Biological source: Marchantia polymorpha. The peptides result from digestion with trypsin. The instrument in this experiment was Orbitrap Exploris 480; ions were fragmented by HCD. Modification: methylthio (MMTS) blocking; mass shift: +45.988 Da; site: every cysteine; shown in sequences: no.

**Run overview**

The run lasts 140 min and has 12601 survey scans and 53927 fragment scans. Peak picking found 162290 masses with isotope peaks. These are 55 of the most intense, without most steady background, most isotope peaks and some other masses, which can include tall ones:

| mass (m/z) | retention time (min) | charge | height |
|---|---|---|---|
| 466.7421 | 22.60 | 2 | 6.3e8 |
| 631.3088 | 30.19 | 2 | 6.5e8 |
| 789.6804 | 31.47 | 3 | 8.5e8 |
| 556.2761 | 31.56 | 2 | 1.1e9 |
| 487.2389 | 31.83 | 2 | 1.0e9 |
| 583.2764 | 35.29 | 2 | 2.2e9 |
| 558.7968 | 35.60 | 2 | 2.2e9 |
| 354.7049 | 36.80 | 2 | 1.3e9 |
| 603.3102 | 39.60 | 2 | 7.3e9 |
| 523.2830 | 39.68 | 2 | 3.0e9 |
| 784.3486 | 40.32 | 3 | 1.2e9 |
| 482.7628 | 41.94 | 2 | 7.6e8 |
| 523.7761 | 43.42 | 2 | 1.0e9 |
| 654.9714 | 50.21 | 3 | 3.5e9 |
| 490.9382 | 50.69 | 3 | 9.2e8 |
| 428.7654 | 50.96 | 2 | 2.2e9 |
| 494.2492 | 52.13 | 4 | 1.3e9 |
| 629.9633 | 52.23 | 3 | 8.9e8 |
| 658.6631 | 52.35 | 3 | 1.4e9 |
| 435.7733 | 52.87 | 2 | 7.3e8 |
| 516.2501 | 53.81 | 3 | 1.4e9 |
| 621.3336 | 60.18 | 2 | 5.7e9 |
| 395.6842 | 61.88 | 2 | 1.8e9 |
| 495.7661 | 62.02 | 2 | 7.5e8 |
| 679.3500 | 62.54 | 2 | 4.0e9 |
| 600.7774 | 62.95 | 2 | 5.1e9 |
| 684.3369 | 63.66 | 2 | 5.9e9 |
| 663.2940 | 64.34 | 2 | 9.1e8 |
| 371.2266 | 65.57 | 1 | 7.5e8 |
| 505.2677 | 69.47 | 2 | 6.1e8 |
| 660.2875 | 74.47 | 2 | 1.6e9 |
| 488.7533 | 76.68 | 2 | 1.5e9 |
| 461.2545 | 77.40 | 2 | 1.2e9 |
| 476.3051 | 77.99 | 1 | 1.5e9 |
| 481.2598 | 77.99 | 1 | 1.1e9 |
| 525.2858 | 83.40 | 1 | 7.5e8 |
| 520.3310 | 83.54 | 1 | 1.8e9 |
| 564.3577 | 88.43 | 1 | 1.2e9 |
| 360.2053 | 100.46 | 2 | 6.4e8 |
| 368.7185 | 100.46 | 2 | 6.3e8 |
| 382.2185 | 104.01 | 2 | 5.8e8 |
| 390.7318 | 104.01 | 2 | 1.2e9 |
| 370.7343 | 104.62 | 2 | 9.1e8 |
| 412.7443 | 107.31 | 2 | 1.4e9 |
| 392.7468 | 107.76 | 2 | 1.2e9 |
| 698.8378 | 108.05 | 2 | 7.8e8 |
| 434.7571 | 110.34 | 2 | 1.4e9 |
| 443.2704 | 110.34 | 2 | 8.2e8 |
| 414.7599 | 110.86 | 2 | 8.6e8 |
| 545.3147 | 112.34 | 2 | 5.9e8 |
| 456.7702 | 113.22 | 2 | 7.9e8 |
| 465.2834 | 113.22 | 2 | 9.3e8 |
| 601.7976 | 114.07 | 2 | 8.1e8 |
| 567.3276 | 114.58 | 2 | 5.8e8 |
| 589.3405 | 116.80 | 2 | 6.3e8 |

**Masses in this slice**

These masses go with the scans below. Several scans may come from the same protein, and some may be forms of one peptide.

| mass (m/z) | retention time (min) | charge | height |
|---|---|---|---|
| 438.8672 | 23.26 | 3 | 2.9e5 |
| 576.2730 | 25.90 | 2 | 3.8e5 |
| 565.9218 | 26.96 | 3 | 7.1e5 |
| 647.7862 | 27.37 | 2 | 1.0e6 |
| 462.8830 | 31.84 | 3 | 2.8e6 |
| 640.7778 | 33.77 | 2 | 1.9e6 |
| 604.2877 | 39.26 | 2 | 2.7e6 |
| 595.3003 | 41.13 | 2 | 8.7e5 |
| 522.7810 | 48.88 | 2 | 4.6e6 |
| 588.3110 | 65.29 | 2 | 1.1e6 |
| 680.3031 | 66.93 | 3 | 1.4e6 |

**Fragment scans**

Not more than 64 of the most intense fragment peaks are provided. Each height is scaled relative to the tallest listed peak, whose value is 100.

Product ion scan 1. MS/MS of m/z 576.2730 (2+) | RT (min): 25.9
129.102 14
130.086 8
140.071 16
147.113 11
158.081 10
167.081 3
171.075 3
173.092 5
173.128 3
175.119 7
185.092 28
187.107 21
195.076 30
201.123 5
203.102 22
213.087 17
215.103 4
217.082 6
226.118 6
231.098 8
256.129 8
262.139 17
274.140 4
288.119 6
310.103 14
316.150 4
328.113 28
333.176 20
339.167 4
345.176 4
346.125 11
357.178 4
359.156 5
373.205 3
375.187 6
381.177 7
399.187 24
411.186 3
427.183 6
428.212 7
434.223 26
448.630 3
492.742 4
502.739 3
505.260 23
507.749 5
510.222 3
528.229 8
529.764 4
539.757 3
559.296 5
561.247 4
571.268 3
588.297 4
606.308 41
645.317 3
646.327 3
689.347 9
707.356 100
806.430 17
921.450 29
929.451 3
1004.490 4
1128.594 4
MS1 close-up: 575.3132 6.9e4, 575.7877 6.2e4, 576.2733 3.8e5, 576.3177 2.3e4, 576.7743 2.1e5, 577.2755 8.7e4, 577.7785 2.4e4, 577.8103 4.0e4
Assigned peaks:
m/z 147.113: y1
m/z 262.139: y2
m/z 333.176: y3
m/z 434.223: y4
m/z 505.260: y5
m/z 606.308: y6
m/z 707.356: y7
m/z 806.430: y8
m/z 921.450: y9
m/z 231.098: b2
m/z 346.125: b3
m/z 129.102: y1-H2O
m/z 130.086: y1-NH3
m/z 316.150: y3-NH3
m/z 588.297: y6-H2O
m/z 689.347: y7-H2O
m/z 345.176: y7-H2O²⁺
m/z 1004.490: y10-H2O
m/z 213.087: b2-H2O
m/z 328.113: b3-H2O
m/z 427.183: b4-H2O
m/z 528.229: b5-H2O
m/z 203.102: a2
m/z 173.092: TA internal
m/z 173.128: VT-CO internal
m/z 187.107: DV-CO internal
m/z 201.123: VT internal
m/z 215.103: DV internal
m/z 217.082: TD internal
m/z 256.129: TTA-H2O internal
m/z 274.140: TTA internal
m/z 288.119: TAD internal
m/z 359.156: ATAD internal
m/z 373.205: VTTA internal
m/z 375.187: TTAT internal
Peptide call: ETDVTTATADK [0.99]
Source protein: Uncharacterized protein (MARPO_0081s0068, A0A2R6WKH0)

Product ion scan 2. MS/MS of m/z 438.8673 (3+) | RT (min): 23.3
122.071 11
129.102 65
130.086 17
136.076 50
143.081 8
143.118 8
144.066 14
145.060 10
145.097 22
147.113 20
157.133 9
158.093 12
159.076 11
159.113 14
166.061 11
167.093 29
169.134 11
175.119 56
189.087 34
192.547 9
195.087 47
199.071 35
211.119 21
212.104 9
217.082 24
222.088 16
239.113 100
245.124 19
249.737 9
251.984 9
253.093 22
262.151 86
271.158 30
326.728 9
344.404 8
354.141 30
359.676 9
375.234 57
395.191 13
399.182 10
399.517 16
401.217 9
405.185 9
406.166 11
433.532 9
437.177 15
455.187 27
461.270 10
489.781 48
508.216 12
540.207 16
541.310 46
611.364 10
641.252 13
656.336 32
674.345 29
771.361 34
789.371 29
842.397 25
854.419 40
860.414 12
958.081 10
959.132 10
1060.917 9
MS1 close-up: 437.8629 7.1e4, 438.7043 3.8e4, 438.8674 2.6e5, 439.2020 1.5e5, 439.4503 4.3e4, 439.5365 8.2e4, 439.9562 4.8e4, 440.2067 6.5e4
Assigned peaks:
m/z 175.119: y1
m/z 262.151: y2
m/z 375.234: y3
m/z 674.345: y6
m/z 789.371: y7
m/z 395.191: y7²⁺
m/z 860.414: y8
m/z 405.185: y11³⁺
m/z 239.113: b2
m/z 354.141: b3
m/z 455.187: b4
m/z 641.252: b6
m/z 158.093: y1-NH3
m/z 245.124: y2-NH3
m/z 541.310: y5-H2O
m/z 271.158: y5-H2O²⁺
m/z 656.336: y6-H2O
m/z 771.361: y7-H2O
m/z 842.397: y8-H2O
m/z 437.177: b4-H2O
m/z 508.216: b5-H2O
m/z 211.119: a2
m/z 189.087: DT-CO internal
m/z 199.071: DT-H2O internal
m/z 217.082: DT internal
m/z 253.093: HD internal
Peptide call: THDTADDTT(-18.01)LSR [0.45] / THDTADDT(-18.01)TLSR [0.35] / THDTADD(-18.01)TTLSR [0.05]
Localization is not certain.
Source protein: Uncharacterized protein (MARPO_0081s0068, A0A2R6WKH0)

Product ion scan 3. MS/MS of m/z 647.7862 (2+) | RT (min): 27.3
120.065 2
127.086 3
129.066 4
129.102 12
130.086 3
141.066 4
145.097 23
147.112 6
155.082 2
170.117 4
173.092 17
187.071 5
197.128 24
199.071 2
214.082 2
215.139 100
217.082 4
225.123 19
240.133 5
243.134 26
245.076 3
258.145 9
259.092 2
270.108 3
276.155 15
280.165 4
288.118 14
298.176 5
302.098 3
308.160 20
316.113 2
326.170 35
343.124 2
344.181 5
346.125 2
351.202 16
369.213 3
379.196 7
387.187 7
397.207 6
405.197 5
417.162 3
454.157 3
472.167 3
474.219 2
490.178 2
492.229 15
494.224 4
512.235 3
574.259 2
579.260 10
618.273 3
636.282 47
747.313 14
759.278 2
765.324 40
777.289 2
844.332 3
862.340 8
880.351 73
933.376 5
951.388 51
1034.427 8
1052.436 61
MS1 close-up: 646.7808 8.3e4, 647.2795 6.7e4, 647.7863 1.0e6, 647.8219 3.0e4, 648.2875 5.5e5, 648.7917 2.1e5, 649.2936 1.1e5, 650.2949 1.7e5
Assigned peaks:
m/z 147.112: y1
m/z 276.155: y2
m/z 405.197: y3
m/z 492.229: y4
m/z 579.260: y5
m/z 636.282: y6
m/z 765.324: y7
m/z 880.351: y8
m/z 951.388: y9
m/z 1052.436: y10
m/z 243.134: b2
m/z 344.181: b3
m/z 129.102: y1-H2O
m/z 130.086: y1-NH3
m/z 258.145: y2-H2O
m/z 387.187: y3-H2O
m/z 474.219: y4-H2O
m/z 618.273: y6-H2O
m/z 747.313: y7-H2O
m/z 862.340: y8-H2O
m/z 933.376: y9-H2O
m/z 1034.427: y10-H2O
m/z 574.259: y11-H2O²⁺
m/z 225.123: b2-H2O
m/z 326.170: b3-H2O
m/z 397.207: b4-H2O
m/z 512.235: b5-H2O
m/z 215.139: a2
m/z 145.097: TA-CO internal
m/z 155.082: TA-H2O internal
m/z 173.092: TA internal
m/z 187.071: AD internal
m/z 199.071: SE-H2O internal
m/z 217.082: SE internal
m/z 245.076: DE internal
m/z 259.092: EE internal
m/z 270.108: TAD-H2O internal
m/z 288.118: TAD internal
m/z 302.098: DEG internal
m/z 316.113: ADE internal
m/z 346.125: SEE internal
m/z 417.162: TADE internal
Peptide call: ELTADEGSSEEK [0.99]
Source protein: Uncharacterized protein (MARPO_0081s0068, A0A2R6WKH0)

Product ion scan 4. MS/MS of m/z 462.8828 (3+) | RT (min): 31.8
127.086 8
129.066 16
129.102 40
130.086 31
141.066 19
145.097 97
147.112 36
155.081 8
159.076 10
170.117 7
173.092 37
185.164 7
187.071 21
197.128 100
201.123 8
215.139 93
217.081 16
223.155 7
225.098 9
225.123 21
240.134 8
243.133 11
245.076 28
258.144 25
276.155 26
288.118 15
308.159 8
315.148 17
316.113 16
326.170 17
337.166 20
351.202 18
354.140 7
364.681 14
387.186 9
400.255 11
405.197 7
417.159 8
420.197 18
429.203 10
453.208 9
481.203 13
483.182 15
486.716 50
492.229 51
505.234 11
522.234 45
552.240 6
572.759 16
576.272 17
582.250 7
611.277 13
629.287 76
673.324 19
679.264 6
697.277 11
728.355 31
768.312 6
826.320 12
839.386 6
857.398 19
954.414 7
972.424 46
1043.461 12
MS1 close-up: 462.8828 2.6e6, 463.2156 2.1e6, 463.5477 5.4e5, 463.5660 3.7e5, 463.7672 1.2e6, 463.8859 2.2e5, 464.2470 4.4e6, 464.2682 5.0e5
Assigned peaks:
m/z 147.112: y1
m/z 276.155: y2
m/z 405.197: y3
m/z 492.229: y4
m/z 629.287: y5
m/z 315.148: y5²⁺
m/z 728.355: y6
m/z 364.681: y6²⁺
m/z 857.398: y7
m/z 429.203: y7²⁺
m/z 972.424: y8
m/z 486.716: y8²⁺
m/z 1043.461: y9
m/z 522.234: y9²⁺
m/z 572.759: y10²⁺
m/z 243.133: b2
m/z 129.102: y1-H2O
m/z 130.086: y1-NH3
m/z 258.144: y2-H2O
m/z 387.186: y3-H2O
m/z 611.277: y5-H2O
m/z 839.386: y7-H2O
m/z 420.197: y7-H2O²⁺
m/z 954.414: y8-H2O
m/z 225.123: b2-H2O
m/z 326.170: b3-H2O
m/z 215.139: a2
m/z 145.097: TA-CO internal
m/z 155.081: TA-H2O internal
m/z 159.076: AD-CO internal
m/z 173.092: TA internal
m/z 187.071: AD internal
m/z 217.081: SE internal
m/z 225.098: HS internal
m/z 245.076: DE internal
m/z 288.118: TAD internal
m/z 316.113: ADE internal
m/z 354.140: HSE internal
m/z 417.159: TADE internal
m/z 453.208: EVHS internal
m/z 481.203: DEVH internal
m/z 483.182: HSEE internal
Peptide call: ELTADEVHSEEK [0.99]
Source protein: Uncharacterized protein (MARPO_0081s0068, A0A2R6WKH0)

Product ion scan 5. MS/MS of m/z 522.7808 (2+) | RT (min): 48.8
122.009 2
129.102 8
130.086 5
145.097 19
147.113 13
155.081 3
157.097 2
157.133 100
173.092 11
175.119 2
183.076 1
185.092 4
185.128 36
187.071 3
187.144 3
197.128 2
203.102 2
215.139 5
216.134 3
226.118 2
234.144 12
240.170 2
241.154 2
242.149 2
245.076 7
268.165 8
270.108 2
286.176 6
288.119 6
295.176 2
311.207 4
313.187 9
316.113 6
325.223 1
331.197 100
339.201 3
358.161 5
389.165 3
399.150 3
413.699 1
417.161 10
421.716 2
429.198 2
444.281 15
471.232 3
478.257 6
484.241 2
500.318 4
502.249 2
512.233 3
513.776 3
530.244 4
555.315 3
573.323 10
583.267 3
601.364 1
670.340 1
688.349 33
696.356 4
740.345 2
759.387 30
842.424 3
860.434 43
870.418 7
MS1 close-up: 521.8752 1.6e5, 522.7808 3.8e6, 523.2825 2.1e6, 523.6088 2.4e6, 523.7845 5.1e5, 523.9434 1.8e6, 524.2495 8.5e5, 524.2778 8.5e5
Assigned peaks:
m/z 147.113: y1
m/z 234.144: y2
m/z 331.197: y3
m/z 444.281: y4
m/z 573.323: y5
m/z 688.349: y6
m/z 759.387: y7
m/z 860.434: y8
m/z 185.128: b2
m/z 286.176: b3
m/z 129.102: y1-H2O
m/z 130.086: y1-NH3
m/z 216.134: y2-H2O
m/z 313.187: y3-H2O
m/z 555.315: y5-H2O
m/z 670.340: y6-H2O
m/z 842.424: y8-H2O
m/z 421.716: y8-H2O²⁺
m/z 478.257: y9-H2O²⁺
m/z 268.165: b3-H2O
m/z 339.201: b4-H2O
m/z 583.267: b6-H2O
m/z 696.356: b7-H2O
m/z 157.133: a2
m/z 513.776: prec-H2O²⁺
m/z 145.097: TA-CO internal
m/z 155.081: TA-H2O internal
m/z 157.097: PS-CO internal
m/z 173.092: TA internal
m/z 185.092: PS internal
m/z 187.071: AD internal
m/z 187.144: LT-CO internal
m/z 197.128: LT-H2O internal
m/z 215.139: LT internal
m/z 245.076: DE internal
m/z 270.108: TAD-H2O internal
m/z 288.119: TAD internal
m/z 316.113: ADE internal
m/z 358.161: DEL internal
m/z 417.161: TADE internal
m/z 429.198: ADEL internal
Peptide call: ALTADELPSK [0.99]
Source protein: Uncharacterized protein (MARPO_0081s0068, A0A2R6WKH0)

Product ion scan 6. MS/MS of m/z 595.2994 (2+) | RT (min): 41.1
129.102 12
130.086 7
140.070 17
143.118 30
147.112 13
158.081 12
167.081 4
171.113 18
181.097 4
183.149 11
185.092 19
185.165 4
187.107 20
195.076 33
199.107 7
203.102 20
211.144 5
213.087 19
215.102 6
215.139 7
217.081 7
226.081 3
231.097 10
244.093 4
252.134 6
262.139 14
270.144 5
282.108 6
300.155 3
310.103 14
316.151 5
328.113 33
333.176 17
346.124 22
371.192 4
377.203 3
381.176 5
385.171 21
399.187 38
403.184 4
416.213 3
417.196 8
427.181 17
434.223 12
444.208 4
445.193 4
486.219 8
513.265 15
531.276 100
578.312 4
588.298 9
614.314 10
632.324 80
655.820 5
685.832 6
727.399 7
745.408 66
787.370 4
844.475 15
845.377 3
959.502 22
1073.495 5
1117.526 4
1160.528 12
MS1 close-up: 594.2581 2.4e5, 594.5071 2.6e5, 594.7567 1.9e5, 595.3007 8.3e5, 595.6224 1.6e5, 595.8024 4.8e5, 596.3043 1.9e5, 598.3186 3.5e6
Assigned peaks:
m/z 147.112: y1
m/z 262.139: y2
m/z 333.176: y3
m/z 434.223: y4
m/z 531.276: y5
m/z 632.324: y6
m/z 745.408: y7
m/z 844.475: y8
m/z 959.502: y9
m/z 231.097: b2
m/z 346.124: b3
m/z 445.193: b4
m/z 129.102: y1-H2O
m/z 130.086: y1-NH3
m/z 316.151: y3-NH3
m/z 416.213: y4-H2O
m/z 417.196: y4-NH3
m/z 513.265: y5-H2O
m/z 614.314: y6-H2O
m/z 727.399: y7-H2O
m/z 213.087: b2-H2O
m/z 328.113: b3-H2O
m/z 427.181: b4-H2O
m/z 203.102: a2
m/z 171.113: TP-CO internal
m/z 181.097: TP-H2O internal
m/z 187.107: DV-CO internal
m/z 199.107: TP internal
m/z 215.102: DV internal
m/z 215.139: IT internal
m/z 217.081: TD internal
m/z 252.134: PTA-H2O internal
m/z 270.144: PTA internal
m/z 300.155: TPT internal
m/z 371.192: TPTA internal
m/z 385.171: PTAD internal
Peptide call: ETDVITPTADK [0.99]
Source protein: Uncharacterized protein (MARPO_0081s0068, A0A2R6WKH0)

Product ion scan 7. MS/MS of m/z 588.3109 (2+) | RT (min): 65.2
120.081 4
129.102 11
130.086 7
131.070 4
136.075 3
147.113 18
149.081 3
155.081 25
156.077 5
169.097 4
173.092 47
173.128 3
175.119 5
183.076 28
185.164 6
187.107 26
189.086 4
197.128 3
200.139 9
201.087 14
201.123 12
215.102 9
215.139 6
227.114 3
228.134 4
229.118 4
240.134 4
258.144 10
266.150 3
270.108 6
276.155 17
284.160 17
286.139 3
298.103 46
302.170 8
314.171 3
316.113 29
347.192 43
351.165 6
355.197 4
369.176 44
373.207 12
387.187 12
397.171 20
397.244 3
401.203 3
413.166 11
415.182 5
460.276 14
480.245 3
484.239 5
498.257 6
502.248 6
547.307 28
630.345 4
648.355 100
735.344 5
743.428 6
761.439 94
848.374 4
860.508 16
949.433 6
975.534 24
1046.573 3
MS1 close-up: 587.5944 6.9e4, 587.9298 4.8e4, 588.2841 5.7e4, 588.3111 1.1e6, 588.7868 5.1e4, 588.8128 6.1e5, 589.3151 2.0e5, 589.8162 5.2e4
Assigned peaks:
m/z 147.113: y1
m/z 276.155: y2
m/z 347.192: y3
m/z 460.276: y4
m/z 547.307: y5
m/z 648.355: y6
m/z 761.439: y7
m/z 860.508: y8
m/z 975.534: y9
m/z 1046.573: y10
m/z 201.087: b2
m/z 316.113: b3
m/z 415.182: b4
m/z 129.102: y1-H2O
m/z 130.086: y1-NH3
m/z 258.144: y2-H2O
m/z 630.345: y6-H2O
m/z 743.428: y7-H2O
m/z 183.076: b2-H2O
m/z 298.103: b3-H2O
m/z 397.171: b4-H2O
m/z 173.092: a2
m/z 387.187: a4
m/z 173.128: SI-CO internal
m/z 187.107: DV-CO internal
m/z 189.086: TS internal
m/z 197.128: IT-H2O internal
m/z 201.123: SI internal
m/z 215.102: DV internal
m/z 215.139: IT internal
m/z 284.160: ITS-H2O internal
m/z 286.139: ADV internal
m/z 302.170: ITS internal
m/z 314.171: IAE internal
m/z 373.207: TSIA internal
m/z 401.203: SIAE internal
Peptide call: EADVITSIAEK [0.99]
Source protein: Uncharacterized protein (MARPO_0081s0068, A0A2R6WKH0)

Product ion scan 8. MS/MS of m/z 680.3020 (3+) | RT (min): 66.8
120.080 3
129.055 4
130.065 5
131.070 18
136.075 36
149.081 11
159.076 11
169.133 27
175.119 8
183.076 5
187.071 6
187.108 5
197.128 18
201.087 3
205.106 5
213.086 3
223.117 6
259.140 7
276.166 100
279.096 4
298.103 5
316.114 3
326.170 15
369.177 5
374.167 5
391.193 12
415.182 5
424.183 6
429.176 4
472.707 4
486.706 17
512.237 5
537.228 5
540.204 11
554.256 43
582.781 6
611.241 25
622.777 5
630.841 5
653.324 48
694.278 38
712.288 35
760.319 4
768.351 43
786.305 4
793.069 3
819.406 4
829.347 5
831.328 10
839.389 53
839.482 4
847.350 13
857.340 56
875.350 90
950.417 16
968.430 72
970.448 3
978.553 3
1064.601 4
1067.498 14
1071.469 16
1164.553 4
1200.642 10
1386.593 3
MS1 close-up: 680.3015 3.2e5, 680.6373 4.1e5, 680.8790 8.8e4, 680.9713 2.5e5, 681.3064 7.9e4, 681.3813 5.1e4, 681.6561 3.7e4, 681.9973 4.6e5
Assigned peaks:
m/z 175.119: y1
m/z 276.166: y2
m/z 391.193: y3
m/z 554.256: y4
m/z 653.324: y5
m/z 768.351: y6
m/z 839.389: y7
m/z 968.430: y8
m/z 1067.498: y9
m/z 1164.553: y10
m/z 582.781: y10²⁺
m/z 187.071: b2
m/z 540.204: b5
m/z 611.241: b6
m/z 712.288: b7
m/z 875.350: b8
m/z 486.706: b9²⁺
m/z 1071.469: b10
m/z 259.140: y2-NH3
m/z 374.167: y3-NH3
m/z 537.228: y4-NH3
m/z 950.417: y8-H2O
m/z 694.278: b7-H2O
m/z 857.340: b8-H2O
m/z 429.176: b8-H2O²⁺
m/z 159.076: a2
m/z 169.133: PV-CO internal
m/z 183.076: EA-H2O internal
m/z 197.128: PV internal
m/z 201.087: EA internal
m/z 279.096: YD internal
m/z 298.103: EAD-H2O internal
m/z 316.114: EAD internal
m/z 326.170: PVE internal
m/z 415.182: VEAD internal
m/z 512.237: PVEAD internal
m/z 136.075: immonium Y
Peptide call: DASEHATYPVEADVYDTR [0.98]
Source protein: Uncharacterized protein (AXG93_4316s1350, A0A176VTD6)

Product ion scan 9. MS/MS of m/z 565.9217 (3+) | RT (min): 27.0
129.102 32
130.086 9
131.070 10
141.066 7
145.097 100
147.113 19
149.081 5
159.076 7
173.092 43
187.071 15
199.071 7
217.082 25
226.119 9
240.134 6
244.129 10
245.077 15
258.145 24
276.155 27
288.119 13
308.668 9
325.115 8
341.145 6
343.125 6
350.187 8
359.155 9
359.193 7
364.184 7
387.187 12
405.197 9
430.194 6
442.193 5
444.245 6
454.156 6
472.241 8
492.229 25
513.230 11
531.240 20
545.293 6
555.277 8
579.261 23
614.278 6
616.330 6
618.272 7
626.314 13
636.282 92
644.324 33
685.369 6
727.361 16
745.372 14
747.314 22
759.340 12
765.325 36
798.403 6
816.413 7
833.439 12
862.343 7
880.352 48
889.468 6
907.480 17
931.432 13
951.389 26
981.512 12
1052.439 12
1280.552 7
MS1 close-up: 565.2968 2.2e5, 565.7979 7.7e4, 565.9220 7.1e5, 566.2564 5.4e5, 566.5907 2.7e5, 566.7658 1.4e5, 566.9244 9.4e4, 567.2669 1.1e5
Assigned peaks:
m/z 147.113: y1
m/z 276.155: y2
m/z 405.197: y3
m/z 492.229: y4
m/z 579.261: y5
m/z 636.282: y6
m/z 765.325: y7
m/z 880.352: y8
m/z 951.389: y9
m/z 1052.439: y10
m/z 1280.552: y12
m/z 173.092: b2
m/z 288.119: b3
m/z 531.240: b5
m/z 644.324: b6
m/z 745.372: b7
m/z 816.413: b8
m/z 931.432: b9
m/z 129.102: y1-H2O
m/z 130.086: y1-NH3
m/z 258.145: y2-H2O
m/z 387.187: y3-H2O
m/z 618.272: y6-H2O
m/z 747.314: y7-H2O
m/z 862.343: y8-H2O
m/z 513.230: b5-H2O
m/z 626.314: b6-H2O
m/z 727.361: b7-H2O
m/z 364.184: b7-H2O²⁺
m/z 798.403: b8-H2O
m/z 145.097: a2
m/z 616.330: a6
m/z 159.076: AD-CO internal
m/z 187.071: AD internal
m/z 199.071: SE-H2O internal
m/z 217.082: SE internal
m/z 244.129: DK internal
m/z 245.077: DE internal
m/z 359.155: DKD internal
m/z 430.194: ADKD internal
m/z 472.241: DKDL internal
Peptide call: TADKDLTADEGSSEEK [0.99]
Source protein: Uncharacterized protein (MARPO_0081s0068, A0A2R6WKH0)

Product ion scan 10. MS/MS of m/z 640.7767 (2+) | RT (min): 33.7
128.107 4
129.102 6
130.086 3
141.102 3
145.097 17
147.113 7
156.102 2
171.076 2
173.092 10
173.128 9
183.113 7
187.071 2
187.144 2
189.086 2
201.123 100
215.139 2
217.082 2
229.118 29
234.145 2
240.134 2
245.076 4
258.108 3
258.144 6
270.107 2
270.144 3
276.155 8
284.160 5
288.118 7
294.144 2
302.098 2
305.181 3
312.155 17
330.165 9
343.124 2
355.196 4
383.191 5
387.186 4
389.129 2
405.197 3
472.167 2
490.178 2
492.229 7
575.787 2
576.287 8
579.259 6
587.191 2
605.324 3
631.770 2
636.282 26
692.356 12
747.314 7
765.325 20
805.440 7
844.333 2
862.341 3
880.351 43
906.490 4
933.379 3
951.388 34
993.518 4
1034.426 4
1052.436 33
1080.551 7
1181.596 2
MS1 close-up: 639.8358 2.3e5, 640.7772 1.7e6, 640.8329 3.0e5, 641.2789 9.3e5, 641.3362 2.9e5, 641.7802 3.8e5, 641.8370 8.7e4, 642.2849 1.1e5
Relative to scan 9, the neutral mass is about 415.20 Da lighter. Recurring here: scan 9's y3, y4, y5, y6, y7, y8, y9 and y10. Moved by the same mass: that scan's b6 to 229.118 (b2 here), b7 to 330.165 (b3 here).
Assigned peaks:
m/z 147.113: y1
m/z 276.155: y2
m/z 405.197: y3
m/z 492.229: y4
m/z 579.259: y5
m/z 636.282: y6
m/z 765.325: y7
m/z 880.351: y8
m/z 951.388: y9
m/z 1052.436: y10
m/z 229.118: b2
m/z 330.165: b3
m/z 129.102: y1-H2O
m/z 130.086: y1-NH3
m/z 258.144: y2-H2O
m/z 387.186: y3-H2O
m/z 747.314: y7-H2O
m/z 862.341: y8-H2O
m/z 933.379: y9-H2O
m/z 1034.426: y10-H2O
m/z 312.155: b3-H2O
m/z 383.191: b4-H2O
m/z 201.123: a2
m/z 631.770: prec-H2O²⁺
m/z 145.097: TA-CO internal
m/z 173.092: TA internal
m/z 187.071: AD internal
m/z 187.144: LT-CO internal
m/z 189.086: SE-CO internal
m/z 215.139: LT internal
m/z 217.082: SE internal
m/z 245.076: DE internal
m/z 270.107: TAD-H2O internal
m/z 288.118: TAD internal
m/z 302.098: DEG internal
m/z 389.129: DEGS internal
Peptide call: DLTADEGSSEEK [0.99]
Source protein: Uncharacterized protein (MARPO_0081s0068, A0A2R6WKH0)

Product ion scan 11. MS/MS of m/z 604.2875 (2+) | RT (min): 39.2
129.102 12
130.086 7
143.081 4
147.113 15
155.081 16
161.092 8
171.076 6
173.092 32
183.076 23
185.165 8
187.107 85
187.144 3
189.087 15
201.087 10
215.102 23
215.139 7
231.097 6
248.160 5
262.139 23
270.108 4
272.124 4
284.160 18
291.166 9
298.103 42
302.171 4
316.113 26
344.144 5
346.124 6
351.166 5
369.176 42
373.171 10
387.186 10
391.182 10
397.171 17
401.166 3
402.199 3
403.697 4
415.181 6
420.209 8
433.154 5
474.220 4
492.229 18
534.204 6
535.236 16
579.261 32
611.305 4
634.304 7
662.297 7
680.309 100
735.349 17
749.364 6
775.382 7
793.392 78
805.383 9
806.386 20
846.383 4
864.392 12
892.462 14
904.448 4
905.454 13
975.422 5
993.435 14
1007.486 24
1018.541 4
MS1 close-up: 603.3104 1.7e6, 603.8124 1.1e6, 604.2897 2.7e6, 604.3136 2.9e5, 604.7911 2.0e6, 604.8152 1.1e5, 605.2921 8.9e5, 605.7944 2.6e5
Assigned peaks:
m/z 147.113: y1
m/z 262.139: y2
m/z 391.182: y3
m/z 492.229: y4
m/z 579.261: y5
m/z 680.309: y6
m/z 793.392: y7
m/z 892.462: y8
m/z 1007.486: y9
m/z 201.087: b2
m/z 316.113: b3
m/z 415.181: b4
m/z 129.102: y1-H2O
m/z 130.086: y1-NH3
m/z 373.171: y3-H2O
m/z 474.220: y4-H2O
m/z 662.297: y6-H2O
m/z 775.382: y7-H2O
m/z 183.076: b2-H2O
m/z 298.103: b3-H2O
m/z 397.171: b4-H2O
m/z 611.305: b6-H2O
m/z 173.092: a2
m/z 387.186: a4
m/z 161.092: TS-CO internal
m/z 171.076: TS-H2O internal
m/z 187.107: DV-CO internal
m/z 187.144: IT-CO internal
m/z 189.087: TS internal
m/z 215.102: DV internal
m/z 215.139: IT internal
m/z 231.097: TE internal
m/z 284.160: ITS-H2O internal
m/z 302.171: ITS internal
m/z 346.124: TED internal
m/z 433.154: STED internal
Peptide call: EADVITSTEDK [0.99]
Source protein: Uncharacterized protein (MARPO_0081s0068, A0A2R6WKH0)

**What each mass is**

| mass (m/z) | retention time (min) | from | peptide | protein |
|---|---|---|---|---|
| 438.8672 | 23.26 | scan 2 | THDTADDTT(-18.01)LSR (site uncertain) | Uncharacterized protein (A0A2R6WKH0) |
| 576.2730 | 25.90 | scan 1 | ETDVTTATADK | Uncharacterized protein (A0A2R6WKH0) |
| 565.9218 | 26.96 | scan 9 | TADKDLTADEGSSEEK | Uncharacterized protein (A0A2R6WKH0) |
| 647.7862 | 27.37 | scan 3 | ELTADEGSSEEK | Uncharacterized protein (A0A2R6WKH0) |
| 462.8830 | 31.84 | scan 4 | ELTADEVHSEEK | Uncharacterized protein (A0A2R6WKH0) |
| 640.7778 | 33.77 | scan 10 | DLTADEGSSEEK | Uncharacterized protein (A0A2R6WKH0) |
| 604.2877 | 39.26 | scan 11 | EADVITSTEDK | Uncharacterized protein (A0A2R6WKH0) |
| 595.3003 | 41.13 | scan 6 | ETDVITPTADK | Uncharacterized protein (A0A2R6WKH0) |
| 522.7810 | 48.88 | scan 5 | ALTADELPSK | Uncharacterized protein (A0A2R6WKH0) |
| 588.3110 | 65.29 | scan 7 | EADVITSIAEK | Uncharacterized protein (A0A2R6WKH0) |
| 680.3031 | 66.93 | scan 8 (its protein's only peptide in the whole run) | DASEHATYPVEADVYDTR | Uncharacterized protein (A0A176VTD6) (rests on one peptide) |

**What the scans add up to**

- Scans 1, 2, 3, 4, 5, 6, 7, 9, 10 and 11: 10 peptides of Uncharacterized protein (MARPO_0081s0068, A0A2R6WKH0). These scans cover residues 1690-1710, 2150-2172, 2724-2735, 2938-2960, 4187-4198 and 4269-4279 of its 9934 residues.